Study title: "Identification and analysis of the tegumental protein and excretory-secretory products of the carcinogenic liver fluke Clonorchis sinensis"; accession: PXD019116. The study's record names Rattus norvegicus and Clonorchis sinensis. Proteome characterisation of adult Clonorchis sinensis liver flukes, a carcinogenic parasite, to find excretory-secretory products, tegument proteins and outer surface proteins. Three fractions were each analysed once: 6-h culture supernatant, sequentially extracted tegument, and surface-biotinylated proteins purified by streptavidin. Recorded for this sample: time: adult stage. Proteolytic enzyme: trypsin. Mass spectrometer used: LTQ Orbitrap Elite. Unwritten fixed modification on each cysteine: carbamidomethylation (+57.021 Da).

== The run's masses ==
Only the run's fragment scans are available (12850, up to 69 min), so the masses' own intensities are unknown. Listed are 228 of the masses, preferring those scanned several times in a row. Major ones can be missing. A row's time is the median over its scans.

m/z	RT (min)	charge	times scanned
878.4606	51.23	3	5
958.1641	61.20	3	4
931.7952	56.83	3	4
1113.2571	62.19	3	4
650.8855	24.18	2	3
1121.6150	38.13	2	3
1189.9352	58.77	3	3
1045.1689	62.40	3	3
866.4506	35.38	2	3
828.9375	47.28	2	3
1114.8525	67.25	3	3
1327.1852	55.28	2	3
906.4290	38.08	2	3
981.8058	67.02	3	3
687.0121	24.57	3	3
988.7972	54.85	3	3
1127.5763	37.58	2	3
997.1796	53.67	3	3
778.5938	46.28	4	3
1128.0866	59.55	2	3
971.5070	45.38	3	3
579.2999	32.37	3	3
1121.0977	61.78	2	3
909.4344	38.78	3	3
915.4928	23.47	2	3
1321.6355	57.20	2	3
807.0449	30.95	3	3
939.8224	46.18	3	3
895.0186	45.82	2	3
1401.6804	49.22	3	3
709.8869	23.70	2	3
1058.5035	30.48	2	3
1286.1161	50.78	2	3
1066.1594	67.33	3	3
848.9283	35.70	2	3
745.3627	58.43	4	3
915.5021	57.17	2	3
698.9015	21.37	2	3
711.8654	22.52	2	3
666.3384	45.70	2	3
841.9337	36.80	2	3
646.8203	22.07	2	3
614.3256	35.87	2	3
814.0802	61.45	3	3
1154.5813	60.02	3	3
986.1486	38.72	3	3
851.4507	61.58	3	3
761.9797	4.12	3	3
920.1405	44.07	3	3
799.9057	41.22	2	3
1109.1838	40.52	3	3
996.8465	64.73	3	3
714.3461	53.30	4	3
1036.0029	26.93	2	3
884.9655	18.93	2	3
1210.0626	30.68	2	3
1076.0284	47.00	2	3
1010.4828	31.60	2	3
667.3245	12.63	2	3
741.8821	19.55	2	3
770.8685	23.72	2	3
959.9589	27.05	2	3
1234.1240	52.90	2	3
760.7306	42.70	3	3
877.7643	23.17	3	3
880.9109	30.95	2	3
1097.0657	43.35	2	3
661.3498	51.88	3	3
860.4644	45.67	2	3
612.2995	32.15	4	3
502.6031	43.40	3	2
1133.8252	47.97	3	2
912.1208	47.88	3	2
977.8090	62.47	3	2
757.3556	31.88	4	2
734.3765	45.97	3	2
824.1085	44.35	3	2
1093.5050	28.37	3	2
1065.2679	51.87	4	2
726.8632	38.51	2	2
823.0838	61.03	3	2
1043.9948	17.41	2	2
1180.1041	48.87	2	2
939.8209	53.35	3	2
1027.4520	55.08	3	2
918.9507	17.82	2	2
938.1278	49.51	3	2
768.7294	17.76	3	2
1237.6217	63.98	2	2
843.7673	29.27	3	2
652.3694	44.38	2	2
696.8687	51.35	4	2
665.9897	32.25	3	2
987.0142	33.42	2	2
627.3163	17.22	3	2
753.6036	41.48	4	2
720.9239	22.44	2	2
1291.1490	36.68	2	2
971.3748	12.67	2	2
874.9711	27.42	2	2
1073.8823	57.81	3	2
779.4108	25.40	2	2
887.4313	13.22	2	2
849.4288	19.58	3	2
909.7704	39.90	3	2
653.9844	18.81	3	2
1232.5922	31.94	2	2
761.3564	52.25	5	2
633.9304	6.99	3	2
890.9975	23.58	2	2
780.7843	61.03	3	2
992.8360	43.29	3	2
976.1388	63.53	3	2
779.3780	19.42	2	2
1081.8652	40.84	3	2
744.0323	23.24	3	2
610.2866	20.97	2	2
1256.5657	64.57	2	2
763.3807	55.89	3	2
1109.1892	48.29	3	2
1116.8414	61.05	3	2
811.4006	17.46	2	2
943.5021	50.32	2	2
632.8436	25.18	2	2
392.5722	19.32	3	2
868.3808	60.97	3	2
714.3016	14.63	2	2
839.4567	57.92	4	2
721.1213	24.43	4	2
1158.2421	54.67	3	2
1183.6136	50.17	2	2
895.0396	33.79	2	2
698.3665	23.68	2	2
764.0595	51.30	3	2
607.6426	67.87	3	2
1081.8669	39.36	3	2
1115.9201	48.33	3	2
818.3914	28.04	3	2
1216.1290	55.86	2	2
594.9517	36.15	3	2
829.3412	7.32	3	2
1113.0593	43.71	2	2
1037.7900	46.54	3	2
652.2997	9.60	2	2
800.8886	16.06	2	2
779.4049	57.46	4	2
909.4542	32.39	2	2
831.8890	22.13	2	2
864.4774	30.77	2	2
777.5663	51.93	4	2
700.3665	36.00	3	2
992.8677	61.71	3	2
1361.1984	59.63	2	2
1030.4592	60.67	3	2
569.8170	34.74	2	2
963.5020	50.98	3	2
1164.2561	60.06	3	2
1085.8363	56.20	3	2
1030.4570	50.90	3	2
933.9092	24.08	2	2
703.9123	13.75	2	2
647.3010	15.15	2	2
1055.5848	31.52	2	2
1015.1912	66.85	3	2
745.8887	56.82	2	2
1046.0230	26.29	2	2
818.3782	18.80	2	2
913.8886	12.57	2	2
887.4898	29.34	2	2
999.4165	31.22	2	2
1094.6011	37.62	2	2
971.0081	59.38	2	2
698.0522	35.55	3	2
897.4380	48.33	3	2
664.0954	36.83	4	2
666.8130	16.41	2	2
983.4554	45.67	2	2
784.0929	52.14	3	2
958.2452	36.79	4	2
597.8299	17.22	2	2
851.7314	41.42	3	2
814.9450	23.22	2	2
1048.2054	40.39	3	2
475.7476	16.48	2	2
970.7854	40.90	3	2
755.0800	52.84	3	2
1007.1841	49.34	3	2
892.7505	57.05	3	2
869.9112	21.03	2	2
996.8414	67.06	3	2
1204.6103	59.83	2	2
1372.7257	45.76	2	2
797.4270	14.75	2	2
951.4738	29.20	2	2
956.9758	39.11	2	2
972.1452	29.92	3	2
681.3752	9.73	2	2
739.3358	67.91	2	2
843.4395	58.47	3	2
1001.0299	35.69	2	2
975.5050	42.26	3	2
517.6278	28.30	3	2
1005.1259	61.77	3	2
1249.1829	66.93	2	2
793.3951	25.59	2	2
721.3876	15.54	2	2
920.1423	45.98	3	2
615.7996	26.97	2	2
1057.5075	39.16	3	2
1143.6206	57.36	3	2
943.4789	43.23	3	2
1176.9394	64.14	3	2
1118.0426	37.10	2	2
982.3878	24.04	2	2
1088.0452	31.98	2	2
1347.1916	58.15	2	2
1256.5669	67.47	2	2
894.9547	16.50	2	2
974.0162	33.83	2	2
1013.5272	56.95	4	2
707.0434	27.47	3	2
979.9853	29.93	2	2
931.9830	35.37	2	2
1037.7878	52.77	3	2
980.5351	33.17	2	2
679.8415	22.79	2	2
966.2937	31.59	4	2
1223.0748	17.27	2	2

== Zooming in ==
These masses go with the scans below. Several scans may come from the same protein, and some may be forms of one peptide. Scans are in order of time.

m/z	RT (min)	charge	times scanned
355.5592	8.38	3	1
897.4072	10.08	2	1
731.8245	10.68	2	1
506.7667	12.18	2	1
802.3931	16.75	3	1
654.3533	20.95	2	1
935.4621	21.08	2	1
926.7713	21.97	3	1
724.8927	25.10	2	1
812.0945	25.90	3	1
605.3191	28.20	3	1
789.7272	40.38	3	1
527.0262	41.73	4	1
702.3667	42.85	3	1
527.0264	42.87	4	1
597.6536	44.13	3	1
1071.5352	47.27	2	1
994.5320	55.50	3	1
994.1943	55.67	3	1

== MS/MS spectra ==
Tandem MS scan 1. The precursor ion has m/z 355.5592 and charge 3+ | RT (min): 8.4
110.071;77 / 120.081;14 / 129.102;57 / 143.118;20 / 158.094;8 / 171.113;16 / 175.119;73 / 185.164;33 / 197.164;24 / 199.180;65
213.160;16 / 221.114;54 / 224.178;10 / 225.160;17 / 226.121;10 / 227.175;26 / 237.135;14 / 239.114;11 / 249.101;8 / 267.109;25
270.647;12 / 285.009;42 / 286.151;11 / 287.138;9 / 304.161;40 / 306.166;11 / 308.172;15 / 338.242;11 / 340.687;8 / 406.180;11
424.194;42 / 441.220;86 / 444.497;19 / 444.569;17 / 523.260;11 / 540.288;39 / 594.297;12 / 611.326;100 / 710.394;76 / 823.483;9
Leading candidate: LLARAVHER [90%]
Source protein: Acyl-coenzyme A thioesterase 1 (Acot1, O88267, Rattus norvegicus)
Labelled peaks: 611.326 (y5) | 441.220 (y3) | 110.071 (Imm-H) | 175.119 (y1) | 199.180 (a2) | 221.114 (y3(2+)) | 424.194 (y3-17) | 304.161 (y2) | 540.288 (y4) | 227.175 (b2) | 267.109 (int(HE)) | 143.118 (int(AV-28)) | 171.113 (int(AV)) | 308.172 (int(AVH)) | 237.135 (int(VH)) | 270.647 (y4(2+)) | 594.297 (y5-17) | 306.166 (y5(2+)) | 239.114 (int(HE-28)) | 523.260 (y4-17) | 286.151 (y2-18) | 287.138 (y2-17) | 158.094 (y1-17)

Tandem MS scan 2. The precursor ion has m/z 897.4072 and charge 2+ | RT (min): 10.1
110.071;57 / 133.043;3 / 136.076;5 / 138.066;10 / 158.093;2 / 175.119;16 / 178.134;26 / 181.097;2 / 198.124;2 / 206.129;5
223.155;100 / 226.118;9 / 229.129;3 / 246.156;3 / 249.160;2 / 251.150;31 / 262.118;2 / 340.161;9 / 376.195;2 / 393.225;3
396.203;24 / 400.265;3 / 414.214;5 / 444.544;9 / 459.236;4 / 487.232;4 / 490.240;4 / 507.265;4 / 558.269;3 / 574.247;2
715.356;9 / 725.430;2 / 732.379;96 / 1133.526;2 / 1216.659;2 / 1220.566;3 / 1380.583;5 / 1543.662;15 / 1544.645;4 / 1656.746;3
Leading candidate: HIYCSGTQDPQNFAR [99%]
Source protein: Cystatin domain-containing protein (CSKR_110863, A0A8T1MS64)
Labelled peaks: 223.155 (a2) | 732.379 (y6) | 110.071 (Imm-H) | 251.150 (b2) | 396.203 (b3-18) | 175.119 (y1) | 1543.662 (y13) | 715.356 (y6-17) | 340.161 (int(PQN)) | 226.118 (int(PQ)) | 414.214 (b3) | 136.076 (Imm-Y) | 487.232 (int(PQNF)) | 490.240 (y4-17) | 507.265 (y4) | 229.129 (y2-17) | 393.225 (y3) | 1220.566 (y11) | 246.156 (y2) | 558.269 (y10-18(2+)) | 1656.746 (y14) | 133.043 (Imm-C(cam)) | 1133.526 (y10) | 158.093 (y1-17) | 574.247 (b4) | 198.124 (int(PQ-28)) | 262.118 (int(NF)) | 376.195 (y3-17)

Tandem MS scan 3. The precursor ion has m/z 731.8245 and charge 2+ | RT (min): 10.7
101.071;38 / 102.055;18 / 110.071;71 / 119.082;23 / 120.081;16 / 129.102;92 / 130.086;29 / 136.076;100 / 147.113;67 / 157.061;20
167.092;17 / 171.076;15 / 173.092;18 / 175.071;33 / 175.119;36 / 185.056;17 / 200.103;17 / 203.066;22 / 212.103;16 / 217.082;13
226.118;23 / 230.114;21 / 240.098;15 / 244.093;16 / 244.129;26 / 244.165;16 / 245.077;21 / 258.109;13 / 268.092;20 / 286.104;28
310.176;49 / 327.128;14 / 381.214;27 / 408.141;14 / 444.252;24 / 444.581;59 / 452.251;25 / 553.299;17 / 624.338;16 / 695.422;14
Leading candidate: DSTQDEYATAAYK [99%]
Source protein: Severin (CSKR_107082, A0A419QFQ4)
Labelled peaks: 136.076 (Imm-Y) | 129.102 (y1-18) | 147.113 (y1) | 310.176 (y2) | 101.071 (Imm-Q) | 175.071 (a2) | 130.086 (y1-17) | 286.104 (b3-18) | 381.214 (y3) | 244.129 (int(ATA)) | 452.251 (y4) | 226.118 (int(ATA-18)) | 203.066 (b2) | 102.055 (Imm-E) | 553.299 (y5) | 185.056 (b2-18) | 624.338 (y6) | 408.141 (int(DEY))

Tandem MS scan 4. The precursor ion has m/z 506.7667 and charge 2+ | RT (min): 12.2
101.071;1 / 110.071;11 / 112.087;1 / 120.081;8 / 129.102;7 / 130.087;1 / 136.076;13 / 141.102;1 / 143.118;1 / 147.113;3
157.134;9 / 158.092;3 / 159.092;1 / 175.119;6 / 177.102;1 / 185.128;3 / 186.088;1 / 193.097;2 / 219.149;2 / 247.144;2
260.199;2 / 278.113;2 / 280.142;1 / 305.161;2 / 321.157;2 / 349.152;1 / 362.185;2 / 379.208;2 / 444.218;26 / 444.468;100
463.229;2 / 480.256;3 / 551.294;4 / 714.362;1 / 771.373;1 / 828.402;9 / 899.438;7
Leading candidate: LAGGYATGFR [99%]
Source protein: Severin (CSKR_107082, A0A419QFQ4)
Labelled peaks: 136.076 (Imm-Y) | 828.402 (y8) | 157.134 (a2) | 120.081 (Imm-F) | 899.438 (y9) | 175.119 (y1) | 551.294 (y5) | 185.128 (b2) | 480.256 (y4) | 158.092 (y1-17) | 278.113 (int(GGY)) | 362.185 (y3-17) | 463.229 (y4-17) | 305.161 (y2-17) | 379.208 (y3) | 771.373 (y7) | 714.362 (y6) | 112.087 (Imm-R-17) | 349.152 (int(AGGY)) | 186.088 (int(AGG))

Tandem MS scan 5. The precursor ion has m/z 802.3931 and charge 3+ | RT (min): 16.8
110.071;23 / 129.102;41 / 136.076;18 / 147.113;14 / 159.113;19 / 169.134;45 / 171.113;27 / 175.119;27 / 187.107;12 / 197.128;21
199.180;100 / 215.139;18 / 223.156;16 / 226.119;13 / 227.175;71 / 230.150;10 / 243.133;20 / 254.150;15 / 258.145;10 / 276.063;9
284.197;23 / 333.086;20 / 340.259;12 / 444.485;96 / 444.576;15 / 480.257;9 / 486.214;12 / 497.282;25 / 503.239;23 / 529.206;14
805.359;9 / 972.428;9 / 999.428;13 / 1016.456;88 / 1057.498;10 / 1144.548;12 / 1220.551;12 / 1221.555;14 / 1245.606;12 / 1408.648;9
Leading candidate: LILEPVGCDYTKPNSNTPACR [90%]
Source protein: Cystatin domain-containing protein (CSKR_110863, A0A8T1MS64)
Labelled peaks: 199.180 (a2) | 1016.456 (y9) | 227.175 (b2) | 169.134 (int(PV-28)) | 175.119 (y1) | 503.239 (y4) | 197.128 (int(PV)) | 243.133 (int(LE)) | 333.086 (int(GCD)) | 215.139 (int(LE-28)) | 136.076 (Imm-Y) | 254.150 (int(PVG)) | 529.206 (int(PVGCD)) | 999.428 (y9-17) | 1245.606 (y11) | 486.214 (y4-17) | 340.259 (b3) | 1144.548 (y10) | 230.150 (int(TK)) | 805.359 (y7) | 276.063 (int(CD))

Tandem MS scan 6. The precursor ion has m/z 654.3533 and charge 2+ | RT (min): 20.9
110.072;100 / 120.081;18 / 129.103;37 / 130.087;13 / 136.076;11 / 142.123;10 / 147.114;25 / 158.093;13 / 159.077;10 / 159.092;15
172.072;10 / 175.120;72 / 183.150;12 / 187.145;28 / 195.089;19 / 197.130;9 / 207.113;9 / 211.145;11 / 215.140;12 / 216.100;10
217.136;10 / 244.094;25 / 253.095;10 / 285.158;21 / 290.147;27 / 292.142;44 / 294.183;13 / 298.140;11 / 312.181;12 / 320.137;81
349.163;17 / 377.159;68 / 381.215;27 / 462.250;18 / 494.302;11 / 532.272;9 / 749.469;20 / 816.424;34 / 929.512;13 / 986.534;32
Leading candidate: ITGGENELISFK [90%]
Source protein: Cystatin domain-containing protein (CSKR_110863, A0A8T1MS64)
Labelled peaks: 129.103 (y1-18) | 187.145 (a2) | 381.215 (y3) | 147.114 (y1) | 120.081 (Imm-F) | 130.087 (y1-17) | 294.183 (y2) | 215.140 (b2) | 494.302 (y4) | 197.130 (b2-18)

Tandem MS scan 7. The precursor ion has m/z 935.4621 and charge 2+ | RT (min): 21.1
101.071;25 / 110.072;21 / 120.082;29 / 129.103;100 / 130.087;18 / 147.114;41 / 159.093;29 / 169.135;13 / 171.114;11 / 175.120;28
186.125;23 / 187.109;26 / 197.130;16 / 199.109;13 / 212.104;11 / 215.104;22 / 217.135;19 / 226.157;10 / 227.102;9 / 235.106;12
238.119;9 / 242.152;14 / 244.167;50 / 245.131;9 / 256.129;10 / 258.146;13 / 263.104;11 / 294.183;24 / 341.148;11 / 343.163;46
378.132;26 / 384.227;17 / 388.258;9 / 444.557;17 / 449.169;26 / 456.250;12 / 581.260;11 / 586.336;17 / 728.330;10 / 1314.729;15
Leading candidate: VPTGKPENTFAFN[Deamidated]GDFK [75%]
Source protein: Inorganic pyrophosphatase (CSKR_106142, A0A8T1M7J5), if the peptide is right
Labelled peaks: 129.103 (y1-18) | 147.114 (y1) | 120.082 (Imm-F) | 294.183 (y2) | 130.087 (y1-17) | 197.130 (b2) | 169.135 (a2) | 581.260 (y5) | 728.330 (y6)

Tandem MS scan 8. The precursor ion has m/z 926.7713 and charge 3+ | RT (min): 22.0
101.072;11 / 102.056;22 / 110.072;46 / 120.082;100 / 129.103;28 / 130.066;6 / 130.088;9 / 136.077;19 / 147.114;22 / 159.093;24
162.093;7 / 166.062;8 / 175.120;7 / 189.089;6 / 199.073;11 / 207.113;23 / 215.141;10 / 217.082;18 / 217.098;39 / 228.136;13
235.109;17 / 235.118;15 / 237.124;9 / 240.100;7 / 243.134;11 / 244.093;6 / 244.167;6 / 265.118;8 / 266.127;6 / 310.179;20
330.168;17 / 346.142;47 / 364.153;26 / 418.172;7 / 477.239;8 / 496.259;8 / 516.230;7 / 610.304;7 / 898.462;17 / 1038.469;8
Leading candidate: FSELVQQANHQCNLAGNQENWYK [90%]
Source protein: Cystatin domain-containing protein (CSKR_110863, A0A8T1MS64)
Labelled peaks: 120.082 (Imm-F) | 346.142 (b3-18) | 110.072 (Imm-H) | 217.098 (b2-18) | 129.103 (y1-18) | 364.153 (b3) | 159.093 (Imm-W) | 207.113 (a2) | 147.114 (y1) | 102.056 (Imm-E) | 310.179 (y2) | 136.077 (Imm-Y) | 217.082 (int(SE)) | 330.168 (int(SEL)) | 235.109 (b2) | 228.136 (int(VQ)) | 243.134 (int(EL)) | 199.073 (int(SE-18)) | 101.072 (Imm-Q) | 215.141 (int(EL-28)) | 130.088 (y1-17) | 496.259 (y3) | 1038.469 (y8) | 477.239 (b4) | 610.304 (y4) | 516.230 (int(QCNL)) | 244.093 (int(EN)) | 189.089 (int(SE-28)) | 266.127 (int(HQ))

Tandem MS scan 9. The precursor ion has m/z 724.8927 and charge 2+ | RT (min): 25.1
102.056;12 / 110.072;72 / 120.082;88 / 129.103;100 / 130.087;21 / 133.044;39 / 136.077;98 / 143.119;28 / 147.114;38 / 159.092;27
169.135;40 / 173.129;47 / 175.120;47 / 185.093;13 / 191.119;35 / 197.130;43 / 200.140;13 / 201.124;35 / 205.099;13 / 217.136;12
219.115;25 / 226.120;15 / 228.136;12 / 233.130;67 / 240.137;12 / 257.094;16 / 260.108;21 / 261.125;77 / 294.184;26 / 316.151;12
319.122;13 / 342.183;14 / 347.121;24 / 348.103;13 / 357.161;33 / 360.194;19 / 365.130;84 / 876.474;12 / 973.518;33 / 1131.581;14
Leading candidate: AFVGTPSEVCLIR [80%]
Source protein: Mitochondrial 2-oxoglutarate/malate carrier protein (CSKR_113456, A0A419PP10), if the peptide is right
Labelled peaks: 120.082 (Imm-F) | 175.120 (y1) | 133.044 (Imm-C(cam)) | 191.119 (a2) | 973.518 (y8) | 219.115 (b2) | 1131.581 (y10) | 876.474 (y7) | 102.056 (Imm-E)

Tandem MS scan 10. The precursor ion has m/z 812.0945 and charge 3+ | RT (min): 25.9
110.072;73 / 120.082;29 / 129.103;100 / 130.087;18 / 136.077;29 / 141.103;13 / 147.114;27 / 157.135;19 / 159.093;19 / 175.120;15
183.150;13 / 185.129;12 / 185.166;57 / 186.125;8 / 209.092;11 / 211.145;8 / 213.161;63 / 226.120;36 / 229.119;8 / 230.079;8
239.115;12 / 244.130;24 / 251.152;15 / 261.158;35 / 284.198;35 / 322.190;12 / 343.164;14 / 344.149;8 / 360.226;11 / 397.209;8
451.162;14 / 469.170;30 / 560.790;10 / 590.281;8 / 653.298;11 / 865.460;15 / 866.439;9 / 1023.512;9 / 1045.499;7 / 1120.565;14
Leading candidate: VIAIHTDDPLADKLNDIDDVNK [90%]
Source protein: Inorganic pyrophosphatase (CSKR_106142, A0A8T1M7J5)
Labelled peaks: 129.103 (y1-18) | 110.072 (Imm-H) | 213.161 (b2) | 185.166 (a2) | 261.158 (y2) | 284.198 (b3) | 469.170 (int(HTDD)) | 147.114 (y1) | 244.130 (y2-17) | 157.135 (int(IA-28)) | 130.087 (y1-17) | 251.152 (int(IH)) | 343.164 (int(LND)) | 183.150 (int(PL-28)) | 239.115 (int(HT)) | 322.190 (int(AIH)) | 185.129 (int(IA)) | 360.226 (y3) | 230.079 (int(ND)) | 211.145 (int(PL)) | 344.149 (int(DID)) | 397.209 (int(DPLA)) | 590.281 (y5) | 229.119 (int(DI))

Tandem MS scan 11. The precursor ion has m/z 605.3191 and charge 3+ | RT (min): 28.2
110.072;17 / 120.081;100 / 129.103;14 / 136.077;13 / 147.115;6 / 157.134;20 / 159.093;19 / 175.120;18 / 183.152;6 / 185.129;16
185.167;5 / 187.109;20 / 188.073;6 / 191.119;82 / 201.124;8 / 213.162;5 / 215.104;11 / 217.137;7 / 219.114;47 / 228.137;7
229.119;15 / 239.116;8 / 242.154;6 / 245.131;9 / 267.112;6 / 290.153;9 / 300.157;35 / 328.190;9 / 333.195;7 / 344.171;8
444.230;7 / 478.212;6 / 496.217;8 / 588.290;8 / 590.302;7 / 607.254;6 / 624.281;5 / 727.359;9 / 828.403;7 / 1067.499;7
Leading candidate: AFALDVIQQTHEQWK [99%]
Source protein: Inorganic pyrophosphatase (CSKR_106142, A0A8T1M7J5)
Labelled peaks: 120.081 (Imm-F) | 191.119 (a2) | 219.114 (b2) | 300.157 (int(ALD)) | 187.109 (int(DV-28)) | 157.134 (int(AL-28)) | 159.093 (Imm-W) | 110.072 (Imm-H) | 185.129 (int(AL)) | 229.119 (int(LD)) | 129.103 (y1-18) | 215.104 (int(DV)) | 290.153 (b3) | 727.359 (y5) | 328.190 (int(LDV)) | 201.124 (int(LD-28)) | 239.116 (int(TH)) | 496.217 (int(QTHE)) | 828.403 (y6) | 590.302 (y4) | 333.195 (y2) | 1067.499 (y8-17) | 444.230 (y3-17) | 147.115 (y1) | 242.154 (int(IQ)) | 267.112 (int(HE)) | 213.162 (int(VI)) | 185.167 (int(VI-28))

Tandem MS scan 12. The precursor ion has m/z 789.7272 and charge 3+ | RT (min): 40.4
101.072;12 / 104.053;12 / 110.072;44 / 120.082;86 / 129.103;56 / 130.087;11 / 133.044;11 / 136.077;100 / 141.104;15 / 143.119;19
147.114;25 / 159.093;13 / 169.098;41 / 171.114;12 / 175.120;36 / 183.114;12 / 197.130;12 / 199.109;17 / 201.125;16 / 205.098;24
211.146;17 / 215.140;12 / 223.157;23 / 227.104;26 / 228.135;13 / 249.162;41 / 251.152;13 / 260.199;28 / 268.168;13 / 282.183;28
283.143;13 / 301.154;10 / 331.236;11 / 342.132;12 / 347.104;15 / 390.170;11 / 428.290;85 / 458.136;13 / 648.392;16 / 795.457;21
Leading candidate: YIDGKPEYSSMSDVFFQVVR [60%]
Source protein: Mitochondrial 2-oxoglutarate/malate carrier protein (CSKR_113456, A0A419PP10), if the peptide is right
Labelled peaks: 136.077 (Imm-Y) | 120.082 (Imm-F) | 249.162 (a2) | 175.120 (y1) | 795.457 (y6) | 648.392 (y5) | 101.072 (Imm-Q) | 104.053 (Imm-M)

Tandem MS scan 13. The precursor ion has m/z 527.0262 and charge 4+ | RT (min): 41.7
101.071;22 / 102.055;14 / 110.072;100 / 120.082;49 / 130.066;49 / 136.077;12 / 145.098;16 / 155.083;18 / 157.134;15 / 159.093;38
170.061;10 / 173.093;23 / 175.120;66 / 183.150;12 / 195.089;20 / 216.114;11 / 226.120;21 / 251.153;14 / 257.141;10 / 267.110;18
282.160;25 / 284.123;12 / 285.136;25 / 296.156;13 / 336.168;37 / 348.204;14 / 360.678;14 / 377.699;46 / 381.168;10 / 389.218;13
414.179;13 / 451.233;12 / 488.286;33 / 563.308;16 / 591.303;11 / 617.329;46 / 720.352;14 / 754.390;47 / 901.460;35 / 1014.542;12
Leading candidate: PLHGWEQATALFHEVVDR [99%]
Source protein: Cystatin domain-containing protein (CSKR_110863, A0A8T1MS64)
Labelled peaks: 110.072 (Imm-H) | 175.120 (y1) | 120.082 (Imm-F) | 754.390 (y6) | 617.329 (y5) | 377.699 (y6(2+)) | 159.093 (Imm-W) | 901.460 (y7) | 488.286 (y4) | 285.136 (int(FH)) | 173.093 (int(AT)) | 101.071 (Imm-Q) | 195.089 (int(HG)) | 267.110 (int(HE)) | 155.083 (int(AT-18)) | 145.098 (int(AT-28)) | 348.204 (b3) | 720.352 (b6) | 251.153 (int(LH)) | 102.055 (Imm-E) | 360.678 (b6(2+)) | 296.156 (b5(2+)) | 389.218 (y3) | 414.179 (int(FHE)) | 1014.542 (y8) | 183.150 (a2) | 451.233 (y7(2+)) | 591.303 (b5) | 257.141 (int(FH-28)) | 381.168 (int(HGW))

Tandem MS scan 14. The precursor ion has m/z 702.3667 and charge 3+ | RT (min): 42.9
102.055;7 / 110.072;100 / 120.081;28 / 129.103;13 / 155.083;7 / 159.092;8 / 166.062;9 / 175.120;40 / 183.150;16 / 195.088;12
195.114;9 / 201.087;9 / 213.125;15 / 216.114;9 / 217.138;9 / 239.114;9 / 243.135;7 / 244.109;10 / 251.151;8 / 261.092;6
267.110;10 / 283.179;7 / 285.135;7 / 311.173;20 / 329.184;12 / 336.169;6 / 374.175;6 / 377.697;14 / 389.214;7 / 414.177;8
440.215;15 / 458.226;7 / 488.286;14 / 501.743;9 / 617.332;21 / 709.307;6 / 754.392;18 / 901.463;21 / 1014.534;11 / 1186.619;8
Same neutral mass as scan 13, in a different charge state. Recurring here: scan 13's y1, y3, y4, y5, y6, y6(2+), y7 and y8.
Leading candidate: PLHGWEQATALFHEVVDR [90%]
Source protein: Cystatin domain-containing protein (CSKR_110863, A0A8T1MS64)
Labelled peaks: 110.072 (Imm-H) | 175.120 (y1) | 120.081 (Imm-F) | 617.332 (y5) | 901.463 (y7) | 754.392 (y6) | 183.150 (a2) | 377.697 (y6(2+)) | 488.286 (y4) | 195.088 (int(HG)) | 1014.534 (y8) | 244.109 (int(GW)) | 267.110 (int(HE)) | 216.114 (int(GW-28)) | 195.114 (y3(2+)) | 239.114 (int(HE-28)) | 501.743 (b9-18(2+)) | 1186.619 (y10) | 414.177 (int(FHE)) | 159.092 (Imm-W) | 251.151 (int(LH)) | 285.135 (int(FH)) | 102.055 (Imm-E) | 389.214 (y3)

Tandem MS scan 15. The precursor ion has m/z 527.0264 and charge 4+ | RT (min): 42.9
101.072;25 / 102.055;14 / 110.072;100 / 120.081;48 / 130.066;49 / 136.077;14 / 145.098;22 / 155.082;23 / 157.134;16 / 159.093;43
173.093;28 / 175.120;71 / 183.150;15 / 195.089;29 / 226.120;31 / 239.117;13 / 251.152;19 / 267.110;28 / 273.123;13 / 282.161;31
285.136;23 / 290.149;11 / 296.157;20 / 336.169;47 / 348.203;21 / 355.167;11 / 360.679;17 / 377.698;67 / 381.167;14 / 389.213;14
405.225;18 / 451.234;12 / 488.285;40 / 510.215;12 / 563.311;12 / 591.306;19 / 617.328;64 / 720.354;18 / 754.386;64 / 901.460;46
Same precursor as scan 13. The peaks in common include scan 13's y1, y3, y4, y5, y6, y6(2+), y7 and y7(2+).
Leading candidate: PLHGWEQATALFHEVVDR [99%]
Source protein: Cystatin domain-containing protein (CSKR_110863, A0A8T1MS64)
Labelled peaks: 110.072 (Imm-H) | 175.120 (y1) | 377.698 (y6(2+)) | 617.328 (y5) | 754.386 (y6) | 120.081 (Imm-F) | 901.460 (y7) | 159.093 (Imm-W) | 488.285 (y4) | 195.089 (int(HG)) | 173.093 (int(AT)) | 267.110 (int(HE)) | 101.072 (Imm-Q) | 155.082 (int(AT-18)) | 285.136 (int(FH)) | 145.098 (int(AT-28)) | 348.203 (b3) | 296.157 (b5(2+)) | 251.152 (int(LH)) | 591.306 (b5) | 405.225 (b4) | 720.354 (b6) | 360.679 (b6(2+)) | 183.150 (a2) | 102.055 (Imm-E) | 389.213 (y3) | 381.167 (int(HGW)) | 239.117 (int(HE-28)) | 273.123 (y2-17) | 563.311 (a5) | 510.215 (int(HGWE)) | 451.234 (y7(2+)) | 290.149 (y2)

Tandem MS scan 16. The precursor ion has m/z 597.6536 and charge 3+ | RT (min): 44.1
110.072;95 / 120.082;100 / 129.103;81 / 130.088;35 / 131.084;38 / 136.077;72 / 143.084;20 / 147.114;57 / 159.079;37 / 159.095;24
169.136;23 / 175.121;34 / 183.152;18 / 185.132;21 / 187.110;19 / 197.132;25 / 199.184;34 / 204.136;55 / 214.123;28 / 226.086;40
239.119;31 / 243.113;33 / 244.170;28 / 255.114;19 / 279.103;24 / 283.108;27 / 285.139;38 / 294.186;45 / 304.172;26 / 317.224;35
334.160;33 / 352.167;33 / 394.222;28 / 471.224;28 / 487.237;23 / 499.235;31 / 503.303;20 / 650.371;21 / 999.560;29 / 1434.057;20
Leading candidate: TGNQLLYDVHFWIGK [99%]
Source protein: Severin (CSKR_107082, A0A419QFQ4)
Labelled peaks: 120.082 (Imm-F) | 110.072 (Imm-H) | 129.103 (y1-18) | 136.077 (Imm-Y) | 147.114 (y1) | 204.136 (y2) | 131.084 (a2) | 285.139 (int(HF)) | 159.079 (b2) | 130.088 (y1-17) | 317.224 (y3) | 243.113 (int(NQ)) | 334.160 (int(FW)) | 352.167 (int(DVH)) | 499.235 (int(DVHF)) | 394.222 (y6(2+)) | 279.103 (int(YD)) | 159.095 (Imm-W) | 650.371 (y5) | 503.303 (y4) | 187.110 (y2-17) | 255.114 (b3-18)

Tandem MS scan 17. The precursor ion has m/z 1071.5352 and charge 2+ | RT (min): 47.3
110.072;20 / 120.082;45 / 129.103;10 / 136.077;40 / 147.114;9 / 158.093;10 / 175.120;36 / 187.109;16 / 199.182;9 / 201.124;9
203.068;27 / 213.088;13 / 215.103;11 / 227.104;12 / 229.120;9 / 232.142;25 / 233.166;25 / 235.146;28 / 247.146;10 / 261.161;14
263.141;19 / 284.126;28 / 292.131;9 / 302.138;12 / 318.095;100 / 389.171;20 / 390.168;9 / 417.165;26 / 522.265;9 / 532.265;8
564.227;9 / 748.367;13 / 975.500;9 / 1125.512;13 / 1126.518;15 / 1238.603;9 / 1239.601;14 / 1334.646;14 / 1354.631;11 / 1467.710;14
Leading candidate: no reliable match

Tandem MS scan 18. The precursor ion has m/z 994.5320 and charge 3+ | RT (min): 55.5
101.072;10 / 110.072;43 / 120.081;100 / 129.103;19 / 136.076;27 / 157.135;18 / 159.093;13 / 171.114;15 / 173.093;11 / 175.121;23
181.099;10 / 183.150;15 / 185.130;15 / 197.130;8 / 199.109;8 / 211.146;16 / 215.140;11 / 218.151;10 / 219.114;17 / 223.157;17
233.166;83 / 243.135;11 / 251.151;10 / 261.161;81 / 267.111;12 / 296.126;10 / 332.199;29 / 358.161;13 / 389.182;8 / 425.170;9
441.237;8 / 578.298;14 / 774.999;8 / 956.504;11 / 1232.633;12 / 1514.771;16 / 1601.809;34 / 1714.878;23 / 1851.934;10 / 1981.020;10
Leading candidate: LFAIEDPTIEHISGPQYIFNLYMLR picked at isotope +1 [90%]
Source protein: Cystatin domain-containing protein (CSKR_110863, A0A8T1MS64)
Labelled peaks: 120.081 (Imm-F) | 233.166 (a2) | 261.161 (b2) | 110.072 (Imm-H) | 1601.809 (y13) | 332.199 (b3) | 136.076 (Imm-Y) | 1714.878 (y14) | 175.121 (y1) | 157.135 (int(AI-28)) | 219.114 (int(FA)) | 223.157 (int(HI-28)) | 1514.771 (y12) | 185.130 (int(AI)) | 171.114 (int(PT-28)) | 358.161 (int(IED)) | 1232.633 (y9) | 215.140 (int(TI)) | 243.135 (int(IE)) | 956.504 (y7) | 1851.934 (y15) | 181.099 (int(PT-18)) | 1981.020 (y16) | 251.151 (int(HI)) | 101.072 (Imm-Q) | 197.130 (int(TI-18)) | 199.109 (int(PT)) | 389.182 (int(PQY)) | 441.237 (int(PTIE))

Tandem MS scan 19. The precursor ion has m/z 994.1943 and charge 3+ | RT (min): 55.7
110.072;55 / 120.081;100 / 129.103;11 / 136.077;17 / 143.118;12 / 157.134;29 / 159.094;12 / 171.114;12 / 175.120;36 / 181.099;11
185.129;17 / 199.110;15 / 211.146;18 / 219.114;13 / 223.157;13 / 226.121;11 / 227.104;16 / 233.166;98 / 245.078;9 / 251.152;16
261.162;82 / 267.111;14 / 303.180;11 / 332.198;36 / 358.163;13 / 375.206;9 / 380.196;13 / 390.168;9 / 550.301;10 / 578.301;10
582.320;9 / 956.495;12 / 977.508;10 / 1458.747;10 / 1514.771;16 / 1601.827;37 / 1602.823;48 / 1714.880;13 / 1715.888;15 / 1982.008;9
Leading candidate: LFAIEDPTIEHISGPQYIFNLYMLR [90%]
Source protein: Cystatin domain-containing protein (CSKR_110863, A0A8T1MS64)
Labelled peaks: 120.081 (Imm-F) | 233.166 (a2) | 261.162 (b2) | 110.072 (Imm-H) | 1602.823 (b15-18) | 1601.827 (y13) | 175.120 (y1) | 332.198 (b3) | 157.134 (int(AI-28)) | 136.077 (Imm-Y) | 185.129 (int(AI)) | 251.152 (int(HI)) | 1514.771 (y12) | 1715.888 (y14 M+1) | 199.110 (int(PT)) | 267.111 (int(EH)) | 1714.880 (y14) | 380.196 (int(IEH)) | 358.163 (int(IED)) | 223.157 (int(HI-28)) | 219.114 (int(FA)) | 956.495 (y7) | 171.114 (int(PT-28)) | 181.099 (int(PT-18)) | 226.121 (int(PQ)) | 375.206 (int(IFN)) | 245.078 (int(ED))

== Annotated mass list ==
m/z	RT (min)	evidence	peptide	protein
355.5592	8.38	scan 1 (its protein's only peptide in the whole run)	LLARAVHER	Acot1 (rests on one peptide)
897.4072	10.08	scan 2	HIYCSGTQDPQNFAR	Cystatin domain-containing protein (A0A8T1MS64)
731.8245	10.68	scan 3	DSTQDEYATAAYK	Severin (A0A419QFQ4)
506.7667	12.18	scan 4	LAGGYATGFR	Severin (A0A419QFQ4)
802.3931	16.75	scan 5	LILEPVGCDYTKPNSNTPACR	Cystatin domain-containing protein (A0A8T1MS64)
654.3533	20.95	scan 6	ITGGENELISFK	Cystatin domain-containing protein (A0A8T1MS64)
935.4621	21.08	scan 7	VPTGKPENTFAFN[Deamidated]GDFK (uncertain)	Inorganic pyrophosphatase (A0A8T1M7J5), if the peptide is right
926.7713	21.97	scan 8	FSELVQQANHQCNLAGNQENWYK	Cystatin domain-containing protein (A0A8T1MS64)
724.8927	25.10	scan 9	AFVGTPSEVCLIR (uncertain)	Mitochondrial 2-oxoglutarate/malate carrier protein (A0A419PP10), if the peptide is right
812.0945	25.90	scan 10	VIAIHTDDPLADKLNDIDDVNK	Inorganic pyrophosphatase (A0A8T1M7J5)
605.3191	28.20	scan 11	AFALDVIQQTHEQWK	Inorganic pyrophosphatase (A0A8T1M7J5)
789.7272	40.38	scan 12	YIDGKPEYSSMSDVFFQVVR (uncertain)	Mitochondrial 2-oxoglutarate/malate carrier protein (A0A419PP10), if the peptide is right
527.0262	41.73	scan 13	PLHGWEQATALFHEVVDR	Cystatin domain-containing protein (A0A8T1MS64)
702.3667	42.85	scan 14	PLHGWEQATALFHEVVDR	Cystatin domain-containing protein (A0A8T1MS64)
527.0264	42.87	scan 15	PLHGWEQATALFHEVVDR	Cystatin domain-containing protein (A0A8T1MS64)
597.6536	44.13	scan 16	TGNQLLYDVHFWIGK	Severin (A0A419QFQ4)
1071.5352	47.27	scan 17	not assigned	-
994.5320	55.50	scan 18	LFAIEDPTIEHISGPQYIFNLYMLR picked at isotope +1	Cystatin domain-containing protein (A0A8T1MS64)
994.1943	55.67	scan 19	LFAIEDPTIEHISGPQYIFNLYMLR	Cystatin domain-containing protein (A0A8T1MS64)

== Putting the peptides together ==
- Scans 2, 5, 6, 8, 13, 14, 15, 18 and 19: 6 peptides of Cystatin domain-containing protein (CSKR_110863, A0A8T1MS64). These scans cover residues 150-172, 675-686, 934-948, 980-997, 1014-1038 and 1394-1414 of its 1437 residues.
- Scans 3, 4 and 16: 3 peptides of Severin (CSKR_107082, A0A419QFQ4). These scans cover residues 79-106 and 142-151 of its 358 residues.
- Scans 10 and 11: 2 peptides of Inorganic pyrophosphatase (CSKR_106142, A0A8T1M7J5). These scans cover residues 174-195 and 232-246 of its 308 residues. Scan 7 may belong here too.